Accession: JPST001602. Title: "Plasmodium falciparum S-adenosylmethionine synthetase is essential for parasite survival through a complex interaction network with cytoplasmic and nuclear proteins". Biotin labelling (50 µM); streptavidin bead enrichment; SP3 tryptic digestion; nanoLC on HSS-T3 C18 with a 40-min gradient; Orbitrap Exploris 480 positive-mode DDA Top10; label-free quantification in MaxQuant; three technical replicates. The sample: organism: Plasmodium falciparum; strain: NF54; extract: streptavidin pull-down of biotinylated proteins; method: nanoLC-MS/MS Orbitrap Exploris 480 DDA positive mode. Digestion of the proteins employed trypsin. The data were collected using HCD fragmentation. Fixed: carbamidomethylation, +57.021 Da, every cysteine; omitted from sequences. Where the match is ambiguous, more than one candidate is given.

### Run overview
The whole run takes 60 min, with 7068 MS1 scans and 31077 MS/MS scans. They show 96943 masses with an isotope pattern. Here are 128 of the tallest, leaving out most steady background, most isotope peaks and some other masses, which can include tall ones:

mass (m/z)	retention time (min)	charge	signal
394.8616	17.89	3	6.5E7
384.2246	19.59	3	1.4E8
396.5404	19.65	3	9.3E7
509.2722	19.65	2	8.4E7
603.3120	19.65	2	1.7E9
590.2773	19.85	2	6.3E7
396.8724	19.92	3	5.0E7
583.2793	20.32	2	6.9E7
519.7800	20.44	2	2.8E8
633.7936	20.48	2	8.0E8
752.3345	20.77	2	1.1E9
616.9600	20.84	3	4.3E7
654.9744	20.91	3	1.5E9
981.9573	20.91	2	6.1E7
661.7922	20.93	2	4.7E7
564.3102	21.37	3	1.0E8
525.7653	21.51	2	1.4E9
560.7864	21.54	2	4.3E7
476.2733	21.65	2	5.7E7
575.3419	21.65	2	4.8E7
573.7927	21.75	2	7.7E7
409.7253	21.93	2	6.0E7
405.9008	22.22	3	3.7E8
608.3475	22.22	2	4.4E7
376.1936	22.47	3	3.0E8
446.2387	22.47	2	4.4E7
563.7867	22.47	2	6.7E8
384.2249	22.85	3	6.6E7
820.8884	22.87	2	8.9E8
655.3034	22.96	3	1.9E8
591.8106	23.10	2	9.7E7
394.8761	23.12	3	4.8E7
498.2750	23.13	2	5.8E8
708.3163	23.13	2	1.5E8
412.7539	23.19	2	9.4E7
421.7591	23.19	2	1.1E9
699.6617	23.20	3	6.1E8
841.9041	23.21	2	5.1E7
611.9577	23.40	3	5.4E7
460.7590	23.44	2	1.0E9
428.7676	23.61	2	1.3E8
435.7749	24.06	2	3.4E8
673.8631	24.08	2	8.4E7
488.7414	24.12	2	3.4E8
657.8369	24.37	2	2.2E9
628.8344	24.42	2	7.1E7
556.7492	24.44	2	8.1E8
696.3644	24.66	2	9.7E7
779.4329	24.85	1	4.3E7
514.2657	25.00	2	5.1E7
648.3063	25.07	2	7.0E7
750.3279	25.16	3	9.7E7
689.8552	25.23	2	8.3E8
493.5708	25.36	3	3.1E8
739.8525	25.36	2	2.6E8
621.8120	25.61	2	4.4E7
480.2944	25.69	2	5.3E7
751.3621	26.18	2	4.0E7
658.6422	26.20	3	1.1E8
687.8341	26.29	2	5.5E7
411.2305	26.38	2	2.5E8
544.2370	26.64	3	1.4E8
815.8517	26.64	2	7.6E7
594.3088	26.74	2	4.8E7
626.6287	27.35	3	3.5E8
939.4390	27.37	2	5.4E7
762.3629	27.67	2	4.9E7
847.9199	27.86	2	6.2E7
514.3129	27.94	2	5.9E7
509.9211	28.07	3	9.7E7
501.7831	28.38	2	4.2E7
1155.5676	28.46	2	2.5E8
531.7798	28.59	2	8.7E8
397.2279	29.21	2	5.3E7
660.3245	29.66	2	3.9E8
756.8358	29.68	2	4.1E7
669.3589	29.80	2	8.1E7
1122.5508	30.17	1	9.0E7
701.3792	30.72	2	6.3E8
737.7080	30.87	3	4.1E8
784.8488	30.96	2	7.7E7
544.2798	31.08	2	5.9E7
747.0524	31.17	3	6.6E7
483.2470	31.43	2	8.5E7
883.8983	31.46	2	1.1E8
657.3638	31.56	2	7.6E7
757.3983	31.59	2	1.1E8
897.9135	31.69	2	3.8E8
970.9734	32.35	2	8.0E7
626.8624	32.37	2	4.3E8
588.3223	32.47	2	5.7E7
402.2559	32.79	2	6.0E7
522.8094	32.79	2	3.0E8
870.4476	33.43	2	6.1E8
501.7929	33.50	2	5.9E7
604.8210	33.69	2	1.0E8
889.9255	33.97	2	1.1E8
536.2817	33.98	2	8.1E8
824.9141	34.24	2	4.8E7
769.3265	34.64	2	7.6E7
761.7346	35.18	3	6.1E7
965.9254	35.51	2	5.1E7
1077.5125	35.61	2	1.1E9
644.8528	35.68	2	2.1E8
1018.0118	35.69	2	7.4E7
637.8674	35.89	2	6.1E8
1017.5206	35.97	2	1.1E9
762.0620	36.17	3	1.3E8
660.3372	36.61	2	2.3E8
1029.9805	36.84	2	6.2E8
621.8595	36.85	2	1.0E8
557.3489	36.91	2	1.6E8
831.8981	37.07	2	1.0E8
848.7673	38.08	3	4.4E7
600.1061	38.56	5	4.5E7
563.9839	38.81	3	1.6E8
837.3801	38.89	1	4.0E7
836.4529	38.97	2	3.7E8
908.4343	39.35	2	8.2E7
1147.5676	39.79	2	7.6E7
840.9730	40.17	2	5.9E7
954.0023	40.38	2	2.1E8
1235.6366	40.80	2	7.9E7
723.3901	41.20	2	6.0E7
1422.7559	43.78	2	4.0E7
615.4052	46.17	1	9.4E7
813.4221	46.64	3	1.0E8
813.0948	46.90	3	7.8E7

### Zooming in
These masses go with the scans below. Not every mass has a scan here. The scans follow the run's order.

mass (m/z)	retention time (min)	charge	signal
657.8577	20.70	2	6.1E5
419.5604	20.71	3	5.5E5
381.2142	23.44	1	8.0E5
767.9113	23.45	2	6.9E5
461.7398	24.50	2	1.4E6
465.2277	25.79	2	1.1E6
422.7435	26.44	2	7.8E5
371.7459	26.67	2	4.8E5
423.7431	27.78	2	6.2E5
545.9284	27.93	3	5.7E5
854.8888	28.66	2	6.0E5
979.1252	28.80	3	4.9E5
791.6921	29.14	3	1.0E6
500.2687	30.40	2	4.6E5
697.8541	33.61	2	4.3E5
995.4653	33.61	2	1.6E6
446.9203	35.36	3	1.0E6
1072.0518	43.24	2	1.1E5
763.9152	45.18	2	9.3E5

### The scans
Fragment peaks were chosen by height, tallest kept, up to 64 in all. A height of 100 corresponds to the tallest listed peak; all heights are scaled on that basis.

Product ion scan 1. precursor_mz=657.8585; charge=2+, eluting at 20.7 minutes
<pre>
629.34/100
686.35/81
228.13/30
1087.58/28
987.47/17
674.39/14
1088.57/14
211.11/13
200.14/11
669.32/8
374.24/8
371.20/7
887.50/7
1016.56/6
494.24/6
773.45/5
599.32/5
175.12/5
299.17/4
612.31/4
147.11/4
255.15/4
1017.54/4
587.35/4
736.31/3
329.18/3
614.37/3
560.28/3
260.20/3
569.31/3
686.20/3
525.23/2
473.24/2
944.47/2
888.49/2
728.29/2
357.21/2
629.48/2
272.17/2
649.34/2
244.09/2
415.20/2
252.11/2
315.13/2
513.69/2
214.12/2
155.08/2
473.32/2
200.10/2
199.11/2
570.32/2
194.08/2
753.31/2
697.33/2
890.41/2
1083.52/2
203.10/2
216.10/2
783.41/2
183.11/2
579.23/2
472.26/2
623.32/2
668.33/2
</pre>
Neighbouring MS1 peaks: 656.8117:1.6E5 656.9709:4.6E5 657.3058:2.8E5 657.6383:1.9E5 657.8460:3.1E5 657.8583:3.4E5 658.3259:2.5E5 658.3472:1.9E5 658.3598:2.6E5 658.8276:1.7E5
Leading candidate: VQAENVSNVNLK, probability 99%
What each peak is:
<pre>
629.34/100 none
686.35/81 none
228.13/30 b2
1087.58/28 y10
987.47/17 none
674.39/14 y6
1088.57/14 none
211.11/13 b2-NH3
200.14/11 a2
669.32/8 none
374.24/8 y3
371.20/7 none
887.50/7 y8
1016.56/6 none
494.24/6 none
773.45/5 y7
599.32/5 y11-H2O 2+
175.12/5 none
299.17/4 b3
612.31/4 none
147.11/4 y1
255.15/4 none
1017.54/4 none
587.35/4 y5
736.31/3 none
329.18/3 y6-NH3 2+
614.37/3 none
560.28/3 none
260.20/3 y2
569.31/3 none
686.20/3 none
525.23/2 b5-NH3
473.24/2 none
944.47/2 none
888.49/2 none
728.29/2 none
357.21/2 y3-NH3
629.48/2 none
272.17/2 none
649.34/2 parent-NH3 2+
244.09/2 none
415.20/2 int. NVSN
252.11/2 none
315.13/2 int. AEN
513.69/2 none
214.12/2 none
155.08/2 none
473.32/2 none
200.10/2 none
199.11/2 none
570.32/2 y5-NH3
194.08/2 none
753.31/2 none
697.33/2 none
890.41/2 none
1083.52/2 none
203.10/2 none
216.10/2 none
783.41/2 none
183.11/2 none
579.23/2 none
472.26/2 none
623.32/2 none
668.33/2 none
</pre>

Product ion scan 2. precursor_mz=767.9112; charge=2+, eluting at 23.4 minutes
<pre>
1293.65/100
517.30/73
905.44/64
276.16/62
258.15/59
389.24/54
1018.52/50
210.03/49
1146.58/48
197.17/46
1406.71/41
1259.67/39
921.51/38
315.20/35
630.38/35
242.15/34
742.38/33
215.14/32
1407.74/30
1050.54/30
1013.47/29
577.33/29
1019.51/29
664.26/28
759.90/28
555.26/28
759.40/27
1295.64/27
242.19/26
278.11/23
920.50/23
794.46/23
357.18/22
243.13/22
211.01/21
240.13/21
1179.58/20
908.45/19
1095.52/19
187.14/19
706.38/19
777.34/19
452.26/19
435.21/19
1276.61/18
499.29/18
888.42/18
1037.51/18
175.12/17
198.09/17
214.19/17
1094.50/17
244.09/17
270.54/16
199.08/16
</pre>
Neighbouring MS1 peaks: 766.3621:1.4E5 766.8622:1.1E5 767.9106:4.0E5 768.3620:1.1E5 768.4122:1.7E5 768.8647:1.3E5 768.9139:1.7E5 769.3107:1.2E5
Leading candidate: KINEEQYIQLEK, probability 99%
What each peak is:
<pre>
1293.65/100 y10
517.30/73 y4
905.44/64 b7
276.16/62 y2
258.15/59 y2-H2O
389.24/54 y3
1018.52/50 b8
210.03/49 none
1146.58/48 b9
197.17/46 none
1406.71/41 y11
1259.67/39 b10
921.51/38 y7
315.20/35 none
630.38/35 y5
242.15/34 int. IQ
742.38/33 b6
215.14/32 int. LE-CO
1407.74/30 none
1050.54/30 y8
1013.47/29 none
577.33/29 none
1019.51/29 none
664.26/28 none
759.90/28 parent-NH3 2+ 13C
555.26/28 none
759.40/27 parent-NH3 2+
1295.64/27 none
242.19/26 b2
278.11/23 none
920.50/23 none
794.46/23 none
357.18/22 int. INE
243.13/22 int. LE
211.01/21 none
240.13/21 none
1179.58/20 y9
908.45/19 none
1095.52/19 none
187.14/19 none
706.38/19 none
777.34/19 none
452.26/19 y7-H2O 2+
435.21/19 none
1276.61/18 y10-NH3
499.29/18 y4-H2O
888.42/18 b7-NH3
1037.51/18 none
175.12/17 none
198.09/17 none
214.19/17 a2
1094.50/17 none
244.09/17 int. NE
270.54/16 none
199.08/16 none
</pre>

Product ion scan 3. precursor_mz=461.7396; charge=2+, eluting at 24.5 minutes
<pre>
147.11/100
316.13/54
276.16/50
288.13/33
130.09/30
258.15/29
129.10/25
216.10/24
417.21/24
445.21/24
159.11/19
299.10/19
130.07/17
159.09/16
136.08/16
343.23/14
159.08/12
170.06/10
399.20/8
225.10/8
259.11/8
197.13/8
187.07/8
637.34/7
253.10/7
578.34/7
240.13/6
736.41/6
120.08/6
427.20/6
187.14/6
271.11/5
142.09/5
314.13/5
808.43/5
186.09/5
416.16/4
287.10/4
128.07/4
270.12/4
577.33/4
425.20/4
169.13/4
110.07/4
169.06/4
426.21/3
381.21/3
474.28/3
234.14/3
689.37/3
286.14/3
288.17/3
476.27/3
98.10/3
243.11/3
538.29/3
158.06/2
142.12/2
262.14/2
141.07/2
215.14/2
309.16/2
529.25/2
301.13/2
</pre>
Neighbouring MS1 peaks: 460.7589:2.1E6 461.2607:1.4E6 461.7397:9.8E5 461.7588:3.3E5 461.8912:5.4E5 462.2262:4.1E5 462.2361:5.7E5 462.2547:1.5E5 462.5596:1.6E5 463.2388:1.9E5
Leading candidate: DAVYMPVK, probability 99%
What each peak is:
<pre>
147.11/100 y1
316.13/54 none
276.16/50 none
288.13/33 none
130.09/30 y1-NH3
258.15/29 a3
129.10/25 y1-H2O
216.10/24 none
417.21/24 none
445.21/24 none
159.11/19 none
299.10/19 none
130.07/17 none
159.09/16 none
136.08/16 immonium Y
343.23/14 y3
159.08/12 a2
170.06/10 none
399.20/8 none
225.10/8 none
259.11/8 none
197.13/8 none
187.07/8 b2
637.34/7 y5
253.10/7 none
578.34/7 none
240.13/6 none
736.41/6 y6
120.08/6 none
427.20/6 none
187.14/6 none
271.11/5 none
142.09/5 none
314.13/5 none
808.43/5 none
186.09/5 none
416.16/4 none
287.10/4 none
128.07/4 none
270.12/4 none
577.33/4 none
425.20/4 none
169.13/4 none
110.07/4 none
169.06/4 b2-H2O
426.21/3 none
381.21/3 none
474.28/3 y4
234.14/3 none
689.37/3 none
286.14/3 b3
288.17/3 none
476.27/3 none
98.10/3 none
243.11/3 none
538.29/3 none
158.06/2 none
142.12/2 none
262.14/2 none
141.07/2 none
215.14/2 none
309.16/2 none
529.25/2 none
301.13/2 none
</pre>

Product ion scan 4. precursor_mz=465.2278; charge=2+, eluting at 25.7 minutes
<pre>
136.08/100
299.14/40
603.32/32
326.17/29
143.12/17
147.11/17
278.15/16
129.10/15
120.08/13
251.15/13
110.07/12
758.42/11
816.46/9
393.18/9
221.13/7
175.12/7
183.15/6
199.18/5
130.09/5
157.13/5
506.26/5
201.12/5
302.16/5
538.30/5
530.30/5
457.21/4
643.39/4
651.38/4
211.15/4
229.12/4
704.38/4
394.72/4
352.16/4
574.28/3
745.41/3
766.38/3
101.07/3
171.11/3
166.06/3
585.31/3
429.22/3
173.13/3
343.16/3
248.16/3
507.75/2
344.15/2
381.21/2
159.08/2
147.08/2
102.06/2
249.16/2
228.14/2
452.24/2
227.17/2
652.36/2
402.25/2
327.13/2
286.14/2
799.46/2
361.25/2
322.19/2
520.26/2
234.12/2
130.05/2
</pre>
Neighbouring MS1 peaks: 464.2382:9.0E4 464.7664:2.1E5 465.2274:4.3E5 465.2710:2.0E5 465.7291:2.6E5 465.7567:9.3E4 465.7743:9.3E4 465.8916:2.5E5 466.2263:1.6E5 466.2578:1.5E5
Leading candidate: YYPLDMK, probability 99%
What each peak is:
<pre>
136.08/100 immonium Y
299.14/40 a2
603.32/32 y5
326.17/29 int. PLD
143.12/17 none
147.11/17 y1
278.15/16 y2
129.10/15 y1-H2O
120.08/13 none
251.15/13 none
110.07/12 none
758.42/11 none
816.46/9 none
393.18/9 y3
221.13/7 none
175.12/7 none
183.15/6 int. PL-CO
199.18/5 none
130.09/5 y1-NH3
157.13/5 none
506.26/5 y4
201.12/5 int. LD-CO
302.16/5 y5 2+
538.30/5 none
530.30/5 none
457.21/4 int. PLDM
643.39/4 none
651.38/4 none
211.15/4 int. PL
229.12/4 int. LD
704.38/4 none
394.72/4 none
352.16/4 none
574.28/3 none
745.41/3 none
766.38/3 y6
101.07/3 none
171.11/3 none
166.06/3 none
585.31/3 y5-H2O
429.22/3 none
173.13/3 none
343.16/3 none
248.16/3 none
507.75/2 none
344.15/2 none
381.21/2 none
159.08/2 none
147.08/2 none
102.06/2 none
249.16/2 none
228.14/2 none
452.24/2 none
227.17/2 none
652.36/2 none
402.25/2 none
327.13/2 b2
286.14/2 none
799.46/2 none
361.25/2 none
322.19/2 none
520.26/2 none
234.12/2 none
130.05/2 none
</pre>
Likely also present: GIDIQNLR (2+, m/z 464.77): 171.11: b2 | 175.12: y1 | 286.14: b3 | 402.25: y3 | 530.30: y4 | 643.39: y5 | 758.42: y6

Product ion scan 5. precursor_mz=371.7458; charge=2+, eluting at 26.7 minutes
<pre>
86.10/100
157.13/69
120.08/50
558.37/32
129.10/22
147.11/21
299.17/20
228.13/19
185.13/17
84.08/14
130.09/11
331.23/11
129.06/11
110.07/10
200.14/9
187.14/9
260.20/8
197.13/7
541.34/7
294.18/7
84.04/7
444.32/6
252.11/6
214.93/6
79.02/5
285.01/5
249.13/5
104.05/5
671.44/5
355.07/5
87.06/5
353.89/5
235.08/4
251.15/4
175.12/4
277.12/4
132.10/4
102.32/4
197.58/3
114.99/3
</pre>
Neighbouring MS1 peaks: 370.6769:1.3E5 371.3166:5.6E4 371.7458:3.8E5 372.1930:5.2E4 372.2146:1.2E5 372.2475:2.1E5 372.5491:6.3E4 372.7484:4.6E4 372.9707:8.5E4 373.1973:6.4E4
Leading candidate: ALNLALK, probability 99%
What each peak is:
<pre>
86.10/100 immonium L/I
157.13/69 a2
120.08/50 none
558.37/32 y5
129.10/22 y1-H2O
147.11/21 y1
299.17/20 b3
228.13/19 int. LN
185.13/17 b2
84.08/14 immonium K-NH3
130.09/11 y1-NH3
331.23/11 y3
129.06/11 none
110.07/10 none
200.14/9 int. LN-CO
187.14/9 none
260.20/8 y2
197.13/7 none
541.34/7 y5-NH3
294.18/7 none
84.04/7 none
444.32/6 y4
252.11/6 none
214.93/6 none
79.02/5 none
285.01/5 none
249.13/5 none
104.05/5 none
671.44/5 y6
355.07/5 none
87.06/5 immonium N
353.89/5 none
235.08/4 none
251.15/4 none
175.12/4 none
277.12/4 none
132.10/4 none
102.32/4 none
197.58/3 none
114.99/3 none
</pre>

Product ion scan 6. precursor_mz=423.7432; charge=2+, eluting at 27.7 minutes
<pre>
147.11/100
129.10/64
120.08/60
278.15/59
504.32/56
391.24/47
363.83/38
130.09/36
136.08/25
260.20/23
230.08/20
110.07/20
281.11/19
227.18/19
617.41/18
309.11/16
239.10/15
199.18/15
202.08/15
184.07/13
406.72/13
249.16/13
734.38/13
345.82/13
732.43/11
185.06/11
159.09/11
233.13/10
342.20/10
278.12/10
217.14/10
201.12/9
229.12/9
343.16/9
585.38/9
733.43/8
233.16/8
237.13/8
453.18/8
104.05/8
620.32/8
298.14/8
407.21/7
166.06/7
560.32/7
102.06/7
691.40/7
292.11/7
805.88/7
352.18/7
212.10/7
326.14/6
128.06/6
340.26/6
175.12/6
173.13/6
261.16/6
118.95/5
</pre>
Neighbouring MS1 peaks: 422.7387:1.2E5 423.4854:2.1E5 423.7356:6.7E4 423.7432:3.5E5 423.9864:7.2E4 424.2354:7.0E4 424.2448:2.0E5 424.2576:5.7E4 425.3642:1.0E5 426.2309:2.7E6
Leading candidate: NDLILMK, probability 99%
What each peak is:
<pre>
147.11/100 y1
129.10/64 y1-H2O
120.08/60 none
278.15/59 y2
504.32/56 y4
391.24/47 y3
363.83/38 none
130.09/36 y1-NH3
136.08/25 none
260.20/23 none
230.08/20 b2
110.07/20 none
281.11/19 none
227.18/19 none
617.41/18 y5
309.11/16 none
239.10/15 none
199.18/15 none
202.08/15 a2
184.07/13 none
406.72/13 none
249.16/13 none
734.38/13 none
345.82/13 none
732.43/11 y6
185.06/11 none
159.09/11 none
233.13/10 none
342.20/10 int. DLI
278.12/10 none
217.14/10 none
201.12/9 none
229.12/9 none
343.16/9 b3
585.38/9 none
733.43/8 none
233.16/8 none
237.13/8 none
453.18/8 none
104.05/8 immonium M
620.32/8 none
298.14/8 none
407.21/7 none
166.06/7 none
560.32/7 none
102.06/7 none
691.40/7 none
292.11/7 none
805.88/7 none
352.18/7 none
212.10/7 none
326.14/6 b3-NH3
128.06/6 none
340.26/6 int. LIL
175.12/6 none
173.13/6 none
261.16/6 none
118.95/5 none
</pre>

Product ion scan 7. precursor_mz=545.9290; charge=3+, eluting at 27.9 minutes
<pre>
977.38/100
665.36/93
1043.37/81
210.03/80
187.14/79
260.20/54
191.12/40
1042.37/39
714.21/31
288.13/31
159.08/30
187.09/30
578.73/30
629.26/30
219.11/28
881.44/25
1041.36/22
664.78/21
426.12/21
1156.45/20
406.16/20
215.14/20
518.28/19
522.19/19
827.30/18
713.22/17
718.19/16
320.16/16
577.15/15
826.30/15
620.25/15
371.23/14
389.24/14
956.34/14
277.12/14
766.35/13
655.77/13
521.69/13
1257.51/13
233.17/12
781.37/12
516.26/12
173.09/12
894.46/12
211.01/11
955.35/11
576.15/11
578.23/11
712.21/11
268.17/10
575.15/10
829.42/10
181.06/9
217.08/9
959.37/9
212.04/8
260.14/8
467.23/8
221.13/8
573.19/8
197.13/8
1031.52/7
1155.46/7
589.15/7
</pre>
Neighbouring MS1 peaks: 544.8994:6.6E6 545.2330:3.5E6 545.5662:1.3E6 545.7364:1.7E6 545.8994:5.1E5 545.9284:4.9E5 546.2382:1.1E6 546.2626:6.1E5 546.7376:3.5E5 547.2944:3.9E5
Leading candidate: EDFNVHLYDNEIK, probability 90%
What each peak is:
<pre>
977.38/100 none
665.36/93 none
1043.37/81 none
210.03/80 none
187.14/79 none
260.20/54 y2
191.12/40 none
1042.37/39 none
714.21/31 none
288.13/31 none
159.08/30 none
187.09/30 none
578.73/30 none
629.26/30 none
219.11/28 none
881.44/25 none
1041.36/22 none
664.78/21 none
426.12/21 none
1156.45/20 none
406.16/20 none
215.14/20 none
518.28/19 none
522.19/19 none
827.30/18 none
713.22/17 none
718.19/16 none
320.16/16 none
577.15/15 none
826.30/15 none
620.25/15 none
371.23/14 y3-H2O
389.24/14 y3
956.34/14 none
277.12/14 none
766.35/13 none
655.77/13 none
521.69/13 none
1257.51/13 none
233.17/12 none
781.37/12 y6
516.26/12 y8 2+
173.09/12 none
894.46/12 y7
211.01/11 none
955.35/11 none
576.15/11 none
578.23/11 none
712.21/11 none
268.17/10 none
575.15/10 none
829.42/10 none
181.06/9 none
217.08/9 a2
959.37/9 none
212.04/8 none
260.14/8 none
467.23/8 none
221.13/8 none
573.19/8 none
197.13/8 none
1031.52/7 y8
1155.46/7 none
589.15/7 none
</pre>

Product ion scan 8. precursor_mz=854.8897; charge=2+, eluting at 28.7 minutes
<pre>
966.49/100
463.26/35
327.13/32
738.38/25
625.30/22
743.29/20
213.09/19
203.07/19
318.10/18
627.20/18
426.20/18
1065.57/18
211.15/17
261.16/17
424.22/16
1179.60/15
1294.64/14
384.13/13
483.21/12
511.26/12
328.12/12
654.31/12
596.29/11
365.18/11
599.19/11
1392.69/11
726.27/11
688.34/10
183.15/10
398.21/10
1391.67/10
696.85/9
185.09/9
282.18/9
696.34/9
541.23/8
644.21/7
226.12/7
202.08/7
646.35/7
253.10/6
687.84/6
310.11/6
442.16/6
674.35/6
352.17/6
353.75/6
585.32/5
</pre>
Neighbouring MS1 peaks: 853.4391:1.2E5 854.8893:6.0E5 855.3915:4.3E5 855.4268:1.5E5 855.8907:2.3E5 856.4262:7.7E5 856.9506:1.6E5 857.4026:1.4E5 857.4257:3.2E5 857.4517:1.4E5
Leading candidate: SDDPDNVLDLNSYNK, probability 99%
What each peak is:
<pre>
966.49/100 y8
463.26/35 none
327.13/32 int. PDN
738.38/25 y6
625.30/22 y5
743.29/20 b7
213.09/19 int. DP
203.07/19 b2
318.10/18 b3
627.20/18 b6-NH3
426.20/18 int. PDNV
1065.57/18 y9
211.15/17 none
261.16/17 y2
424.22/16 y3
1179.60/15 y10
1294.64/14 y11
384.13/13 none
483.21/12 none
511.26/12 y4
328.12/12 none
654.31/12 int. PDNVLD
596.29/11 none
365.18/11 none
599.19/11 none
1392.69/11 none
726.27/11 b7-NH3
688.34/10 none
183.15/10 none
398.21/10 none
1391.67/10 y12
696.85/9 none
185.09/9 int. DP-CO
282.18/9 none
696.34/9 y12 2+
541.23/8 none
644.21/7 b6
226.12/7 none
202.08/7 int. NS
646.35/7 none
253.10/6 none
687.84/6 y12-NH3 2+
310.11/6 none
442.16/6 int. DPDN
674.35/6 none
352.17/6 none
353.75/6 none
585.32/5 none
</pre>

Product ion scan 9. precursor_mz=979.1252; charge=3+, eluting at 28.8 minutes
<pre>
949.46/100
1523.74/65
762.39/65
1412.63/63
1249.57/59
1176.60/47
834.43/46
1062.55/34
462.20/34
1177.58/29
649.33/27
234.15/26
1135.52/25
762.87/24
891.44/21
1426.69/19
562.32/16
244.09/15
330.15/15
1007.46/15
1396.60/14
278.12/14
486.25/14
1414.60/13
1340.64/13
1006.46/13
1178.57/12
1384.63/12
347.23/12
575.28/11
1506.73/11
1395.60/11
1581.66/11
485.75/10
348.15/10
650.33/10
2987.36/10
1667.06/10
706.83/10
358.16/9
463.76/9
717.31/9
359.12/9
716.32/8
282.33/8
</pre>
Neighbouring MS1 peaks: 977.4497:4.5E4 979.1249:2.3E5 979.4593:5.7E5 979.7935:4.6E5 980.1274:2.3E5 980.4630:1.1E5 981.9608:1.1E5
Leading candidate: KEDLYIEDENYPSYNIDANSNTLSK, probability 99%
What each peak is:
<pre>
949.46/100 y9
1523.74/65 y14
762.39/65 b6
1412.63/63 b11
1249.57/59 b10
1176.60/47 y11
834.43/46 y8
1062.55/34 y10
462.20/34 int. NYPS
1177.58/29 none
649.33/27 none
234.15/26 y2
1135.52/25 b9
762.87/24 none
891.44/21 b7
1426.69/19 y13
562.32/16 y5
244.09/15 int. EN
330.15/15 none
1007.46/15 b8 13C
1396.60/14 b11-NH3 13C
278.12/14 int. NY
486.25/14 b4
1414.60/13 none
1340.64/13 none
1006.46/13 b8
1178.57/12 none
1384.63/12 a11
347.23/12 y3
575.28/11 none
1506.73/11 y14-NH3
1395.60/11 b11-NH3
1581.66/11 none
485.75/10 none
348.15/10 none
650.33/10 none
2987.36/10 none
1667.06/10 none
706.83/10 b11 2+
358.16/9 none
463.76/9 none
717.31/9 none
359.12/9 int. DEN
716.32/8 none
282.33/8 none
</pre>

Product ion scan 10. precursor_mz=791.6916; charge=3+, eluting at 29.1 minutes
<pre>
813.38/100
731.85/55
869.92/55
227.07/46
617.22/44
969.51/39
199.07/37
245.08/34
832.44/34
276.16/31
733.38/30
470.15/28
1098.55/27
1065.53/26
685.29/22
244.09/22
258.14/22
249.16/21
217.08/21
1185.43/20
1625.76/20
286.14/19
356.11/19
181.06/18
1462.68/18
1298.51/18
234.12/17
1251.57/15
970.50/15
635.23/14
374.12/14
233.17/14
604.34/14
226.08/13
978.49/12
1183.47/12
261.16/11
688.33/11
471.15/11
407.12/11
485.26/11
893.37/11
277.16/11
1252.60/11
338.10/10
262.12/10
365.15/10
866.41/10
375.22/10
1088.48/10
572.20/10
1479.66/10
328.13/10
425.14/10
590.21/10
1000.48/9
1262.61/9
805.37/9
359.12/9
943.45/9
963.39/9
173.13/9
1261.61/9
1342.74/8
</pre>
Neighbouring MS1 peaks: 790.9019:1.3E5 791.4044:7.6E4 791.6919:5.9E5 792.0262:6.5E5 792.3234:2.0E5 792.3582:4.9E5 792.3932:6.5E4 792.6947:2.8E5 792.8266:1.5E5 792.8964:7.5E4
Leading candidate: EDENFIYSNYEHVETQVEK, probability 99%
What each peak is:
<pre>
813.38/100 y13 2+
731.85/55 y12 2+
869.92/55 y14 2+
227.07/46 b2-H2O
617.22/44 b5-H2O
969.51/39 y8
199.07/37 none
245.08/34 b2
832.44/34 y7
276.16/31 y2
733.38/30 y6
470.15/28 b4-H2O
1098.55/27 y9
1065.53/26 none
685.29/22 none
244.09/22 int. EN
258.14/22 y2-H2O
249.16/21 int. IY-CO
217.08/21 a2
1185.43/20 none
1625.76/20 y13
286.14/19 none
356.11/19 b3-H2O
181.06/18 none
1462.68/18 y12
1298.51/18 none
234.12/17 int. NF-CO
1251.57/15 none
970.50/15 none
635.23/14 b5
374.12/14 b3
233.17/14 int. FI-CO
604.34/14 y5
226.08/13 int. EN-H2O
978.49/12 none
1183.47/12 none
261.16/11 int. FI
688.33/11 y11 2+
471.15/11 none
407.12/11 none
485.26/11 y8 2+
893.37/11 b7-H2O
277.16/11 int. IY
1252.60/11 none
338.10/10 none
262.12/10 int. NF
365.15/10 int. YSN
866.41/10 none
375.22/10 none
1088.48/10 none
572.20/10 none
1479.66/10 none
328.13/10 none
425.14/10 none
590.21/10 none
1000.48/9 y16 2+
1262.61/9 y10 13C
805.37/9 none
359.12/9 int. DEN
943.45/9 y15 2+
963.39/9 none
173.13/9 none
1261.61/9 y10
1342.74/8 none
</pre>

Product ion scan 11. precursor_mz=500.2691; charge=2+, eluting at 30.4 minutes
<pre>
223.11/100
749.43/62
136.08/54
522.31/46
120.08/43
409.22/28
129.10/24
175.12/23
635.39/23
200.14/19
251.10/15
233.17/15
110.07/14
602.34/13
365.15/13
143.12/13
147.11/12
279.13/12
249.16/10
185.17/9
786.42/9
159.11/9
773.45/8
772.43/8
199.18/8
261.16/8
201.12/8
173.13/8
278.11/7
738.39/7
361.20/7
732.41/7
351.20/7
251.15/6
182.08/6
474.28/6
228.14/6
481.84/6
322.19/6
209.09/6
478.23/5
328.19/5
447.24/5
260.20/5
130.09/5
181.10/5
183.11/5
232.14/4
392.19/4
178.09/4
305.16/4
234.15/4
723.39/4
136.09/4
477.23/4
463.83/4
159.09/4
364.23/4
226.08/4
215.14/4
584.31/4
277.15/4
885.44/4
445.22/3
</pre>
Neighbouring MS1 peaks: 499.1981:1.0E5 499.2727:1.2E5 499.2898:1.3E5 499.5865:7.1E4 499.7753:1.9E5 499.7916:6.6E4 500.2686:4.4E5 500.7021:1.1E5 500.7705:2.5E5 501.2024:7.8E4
Leading candidate: SYNIISFR, probability 99%
What each peak is:
<pre>
223.11/100 a2
749.43/62 y6
136.08/54 immonium Y
522.31/46 y4
120.08/43 immonium F
409.22/28 y3
129.10/24 none
175.12/23 y1
635.39/23 y5
200.14/19 int. NI-CO
251.10/15 b2
233.17/15 none
110.07/14 none
602.34/13 none
365.15/13 b3
143.12/13 none
147.11/12 none
279.13/12 none
249.16/10 none
185.17/9 none
786.42/9 none
159.11/9 none
773.45/8 none
772.43/8 none
199.18/8 none
261.16/8 none
201.12/8 int. IS
173.13/8 int. IS-CO
278.11/7 int. YN
738.39/7 none
361.20/7 none
732.41/7 y6-NH3
351.20/7 none
251.15/6 none
182.08/6 none
474.28/6 none
228.14/6 int. NI
481.84/6 none
322.19/6 y2
209.09/6 none
478.23/5 b4
328.19/5 none
447.24/5 none
260.20/5 none
130.09/5 none
181.10/5 none
183.11/5 int. IS-H2O
232.14/4 none
392.19/4 y3-NH3
178.09/4 none
305.16/4 y2-NH3
234.15/4 none
723.39/4 none
136.09/4 none
477.23/4 none
463.83/4 none
159.09/4 none
364.23/4 none
226.08/4 none
215.14/4 none
584.31/4 none
277.15/4 none
885.44/4 none
445.22/3 none
</pre>

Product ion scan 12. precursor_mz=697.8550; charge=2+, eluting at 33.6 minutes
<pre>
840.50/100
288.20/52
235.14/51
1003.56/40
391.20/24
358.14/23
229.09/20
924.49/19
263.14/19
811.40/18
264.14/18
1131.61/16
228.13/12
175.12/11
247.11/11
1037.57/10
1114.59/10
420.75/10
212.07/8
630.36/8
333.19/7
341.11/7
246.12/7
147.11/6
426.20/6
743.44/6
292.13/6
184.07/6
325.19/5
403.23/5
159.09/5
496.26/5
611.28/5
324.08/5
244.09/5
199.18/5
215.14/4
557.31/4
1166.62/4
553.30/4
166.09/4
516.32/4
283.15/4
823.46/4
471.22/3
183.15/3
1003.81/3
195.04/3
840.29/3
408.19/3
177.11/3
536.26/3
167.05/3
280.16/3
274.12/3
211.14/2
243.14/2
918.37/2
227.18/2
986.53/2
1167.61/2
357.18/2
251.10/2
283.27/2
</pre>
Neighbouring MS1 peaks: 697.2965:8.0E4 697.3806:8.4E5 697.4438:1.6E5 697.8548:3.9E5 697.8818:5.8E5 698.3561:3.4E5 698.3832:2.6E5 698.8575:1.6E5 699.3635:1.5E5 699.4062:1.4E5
Leading candidate: NNEIILSDYWK, probability 99%
What each peak is:
<pre>
840.50/100 none
288.20/52 none
235.14/51 none
1003.56/40 none
391.20/24 none
358.14/23 b3
229.09/20 b2
924.49/19 y7
263.14/19 none
811.40/18 y6
264.14/18 none
1131.61/16 none
228.13/12 none
175.12/11 none
247.11/11 none
1037.57/10 y8
1114.59/10 none
420.75/10 none
212.07/8 b2-NH3
630.36/8 none
333.19/7 y2
341.11/7 b3-NH3
246.12/7 none
147.11/6 y1
426.20/6 none
743.44/6 none
292.13/6 none
184.07/6 none
325.19/5 none
403.23/5 none
159.09/5 immonium W
496.26/5 y3
611.28/5 y4
324.08/5 none
244.09/5 none
199.18/5 none
215.14/4 none
557.31/4 none
1166.62/4 y9
553.30/4 none
166.09/4 none
516.32/4 none
283.15/4 none
823.46/4 none
471.22/3 b4
183.15/3 none
1003.81/3 none
195.04/3 none
840.29/3 none
408.19/3 none
177.11/3 none
536.26/3 none
167.05/3 none
280.16/3 none
274.12/3 none
211.14/2 none
243.14/2 none
918.37/2 none
227.18/2 none
986.53/2 none
1167.61/2 none
357.18/2 int. NEI
251.10/2 none
283.27/2 none
</pre>
Likely also present: YVQYPLNIDIR (2+, m/z 697.38): 175.12: y1 | 263.14: b2 | 288.20: y2 | 391.20: b3 | 403.23: y3 | 516.32: y4 | 630.36: y5 | 743.44: y6 | 840.50: y7 | 1003.56: y8

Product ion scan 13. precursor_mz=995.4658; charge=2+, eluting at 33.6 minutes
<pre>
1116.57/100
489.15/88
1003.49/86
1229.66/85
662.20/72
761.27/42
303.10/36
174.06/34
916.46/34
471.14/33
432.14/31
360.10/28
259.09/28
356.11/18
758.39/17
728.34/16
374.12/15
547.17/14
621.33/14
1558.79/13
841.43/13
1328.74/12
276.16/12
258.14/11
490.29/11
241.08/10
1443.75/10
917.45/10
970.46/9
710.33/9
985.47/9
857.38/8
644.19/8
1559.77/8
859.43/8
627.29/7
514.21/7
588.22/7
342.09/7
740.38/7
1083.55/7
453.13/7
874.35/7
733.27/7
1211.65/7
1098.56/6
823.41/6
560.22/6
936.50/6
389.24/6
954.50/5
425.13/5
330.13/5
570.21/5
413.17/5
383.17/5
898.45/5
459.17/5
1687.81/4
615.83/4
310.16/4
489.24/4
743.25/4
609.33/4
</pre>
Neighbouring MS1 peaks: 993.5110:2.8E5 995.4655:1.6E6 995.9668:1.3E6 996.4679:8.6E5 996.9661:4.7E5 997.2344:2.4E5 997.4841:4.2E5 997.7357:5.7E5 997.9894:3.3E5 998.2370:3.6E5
Leading candidate: [+42.0106]-MEEDDVIISGTHMTIEK, probability 99%
What each peak is:
<pre>
1116.57/100 y10
489.15/88 int. EEDD
1003.49/86 y9
1229.66/85 y11
662.20/72 b5
761.27/42 b6
303.10/36 b2
174.06/34 b1
916.46/34 y8
471.14/33 none
432.14/31 b3
360.10/28 int. EDD
259.09/28 int. EE
356.11/18 int. EED-H2O
758.39/17 y6
728.34/16 none
374.12/15 int. EED
547.17/14 b4
621.33/14 y5
1558.79/13 y14
841.43/13 none
1328.74/12 y12
276.16/12 y2
258.14/11 y2-H2O
490.29/11 y4
241.08/10 int. EE-H2O
1443.75/10 y13
917.45/10 none
970.46/9 none
710.33/9 none
985.47/9 y9-H2O
857.38/8 none
644.19/8 b5-H2O
1559.77/8 none
859.43/8 y7
627.29/7 none
514.21/7 none
588.22/7 none
342.09/7 int. EDD-H2O
740.38/7 y6-H2O
1083.55/7 none
453.13/7 none
874.35/7 b7
733.27/7 a6
1211.65/7 y11-H2O
1098.56/6 y10-H2O
823.41/6 none
560.22/6 none
936.50/6 none
389.24/6 y3
954.50/5 none
425.13/5 none
330.13/5 int. DDV
570.21/5 none
413.17/5 none
383.17/5 int. SGTH
898.45/5 y8-H2O
459.17/5 int. EDDV
1687.81/4 y15
615.83/4 none
310.16/4 none
489.24/4 none
743.25/4 b6-H2O
609.33/4 none
</pre>

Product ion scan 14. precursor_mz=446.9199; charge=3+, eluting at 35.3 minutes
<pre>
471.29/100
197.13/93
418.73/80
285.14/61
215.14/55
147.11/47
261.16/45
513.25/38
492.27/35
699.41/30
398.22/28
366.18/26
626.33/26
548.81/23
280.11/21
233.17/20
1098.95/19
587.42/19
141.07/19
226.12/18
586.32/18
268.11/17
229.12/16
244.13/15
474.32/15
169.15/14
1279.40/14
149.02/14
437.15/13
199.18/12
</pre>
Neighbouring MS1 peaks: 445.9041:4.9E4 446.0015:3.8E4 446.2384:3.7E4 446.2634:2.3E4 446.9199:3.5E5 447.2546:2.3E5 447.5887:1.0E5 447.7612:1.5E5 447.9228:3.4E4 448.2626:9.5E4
Leading candidate: ELLFHLDPLNK, probability 99%
What each peak is:
<pre>
471.29/100 y4
197.13/93 none
418.73/80 y7 2+
285.14/61 int. FH
215.14/55 a2
147.11/47 y1
261.16/45 y2
513.25/38 int. FHLD
492.27/35 y8 2+
699.41/30 y6
398.22/28 int. LFH
366.18/26 int. HLD
626.33/26 none
548.81/23 y9 2+
280.11/21 none
233.17/20 none
1098.95/19 none
587.42/19 none
141.07/19 none
226.12/18 none
586.32/18 y5
268.11/17 none
229.12/16 none
244.13/15 y2-NH3
474.32/15 none
169.15/14 none
1279.40/14 none
149.02/14 none
437.15/13 none
199.18/12 none
</pre>

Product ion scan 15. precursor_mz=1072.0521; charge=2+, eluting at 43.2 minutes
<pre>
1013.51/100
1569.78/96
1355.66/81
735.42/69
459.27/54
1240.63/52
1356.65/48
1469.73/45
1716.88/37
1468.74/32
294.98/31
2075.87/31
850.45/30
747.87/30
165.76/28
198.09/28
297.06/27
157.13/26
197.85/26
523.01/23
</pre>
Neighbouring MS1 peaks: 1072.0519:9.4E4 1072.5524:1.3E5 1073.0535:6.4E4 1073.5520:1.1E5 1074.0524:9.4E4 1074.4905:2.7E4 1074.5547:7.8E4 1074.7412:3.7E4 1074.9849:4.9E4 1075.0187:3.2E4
Leading candidate: ALQNFTIDNIYDYIGLNR, probability 99%
What each peak is:
<pre>
1013.51/100 y8
1569.78/96 y13
1355.66/81 y11
735.42/69 y6
459.27/54 y4
1240.63/52 y10
1356.65/48 none
1469.73/45 none
1716.88/37 y14
1468.74/32 y12
294.98/31 none
2075.87/31 none
850.45/30 y7
747.87/30 none
165.76/28 none
198.09/28 none
297.06/27 none
157.13/26 a2
197.85/26 none
523.01/23 none
</pre>

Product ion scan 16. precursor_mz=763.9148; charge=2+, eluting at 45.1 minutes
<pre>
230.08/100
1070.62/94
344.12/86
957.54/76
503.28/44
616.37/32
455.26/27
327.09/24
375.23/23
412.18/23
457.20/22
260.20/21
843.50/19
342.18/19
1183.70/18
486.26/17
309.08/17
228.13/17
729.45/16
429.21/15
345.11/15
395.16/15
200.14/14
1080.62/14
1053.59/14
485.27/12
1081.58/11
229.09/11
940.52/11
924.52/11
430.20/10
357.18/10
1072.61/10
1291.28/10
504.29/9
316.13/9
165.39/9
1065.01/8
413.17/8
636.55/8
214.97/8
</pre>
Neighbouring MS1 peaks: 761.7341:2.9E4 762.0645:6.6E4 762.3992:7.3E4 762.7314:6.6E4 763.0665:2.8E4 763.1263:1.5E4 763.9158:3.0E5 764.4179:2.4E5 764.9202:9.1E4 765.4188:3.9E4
Leading candidate: DNNIINNLIQDLK, probability 99%
What each peak is:
<pre>
230.08/100 b2
1070.62/94 y9
344.12/86 b3
957.54/76 y8
503.28/44 y4
616.37/32 y5
455.26/27 int. NNII
327.09/24 b3-NH3
375.23/23 y3
412.18/23 none
457.20/22 b4
260.20/21 y2
843.50/19 y7
342.18/19 int. NNI
1183.70/18 y10
486.26/17 y4-NH3
309.08/17 none
228.13/17 int. NI
729.45/16 y6
429.21/15 a4
345.11/15 none
395.16/15 none
200.14/14 int. NI-CO
1080.62/14 none
1053.59/14 y9-NH3
485.27/12 y4-H2O
1081.58/11 none
229.09/11 int. NN
940.52/11 y8-NH3
924.52/11 none
430.20/10 none
357.18/10 int. IQD
1072.61/10 none
1291.28/10 none
504.29/9 none
316.13/9 a3
165.39/9 none
1065.01/8 none
413.17/8 none
636.55/8 none
214.97/8 none
</pre>

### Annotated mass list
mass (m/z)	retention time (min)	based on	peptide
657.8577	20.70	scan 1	VQAENVSNVNLK
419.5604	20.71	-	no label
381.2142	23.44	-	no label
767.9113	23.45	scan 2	KINEEQYIQLEK
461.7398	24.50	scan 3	DAVYMPVK
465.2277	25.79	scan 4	YYPLDMK
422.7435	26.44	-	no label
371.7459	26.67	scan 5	ALNLALK
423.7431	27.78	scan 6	NDLILMK
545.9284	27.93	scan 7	EDFNVHLYDNEIK
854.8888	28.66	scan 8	SDDPDNVLDLNSYNK
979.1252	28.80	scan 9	KEDLYIEDENYPSYNIDANSNTLSK
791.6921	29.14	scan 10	EDENFIYSNYEHVETQVEK
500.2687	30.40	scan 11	SYNIISFR
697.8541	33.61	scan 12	NNEIILSDYWK
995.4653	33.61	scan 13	[+42.0106]-MEEDDVIISGTHMTIEK
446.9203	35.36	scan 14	ELLFHLDPLNK
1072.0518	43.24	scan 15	ALQNFTIDNIYDYIGLNR
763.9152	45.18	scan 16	DNNIINNLIQDLK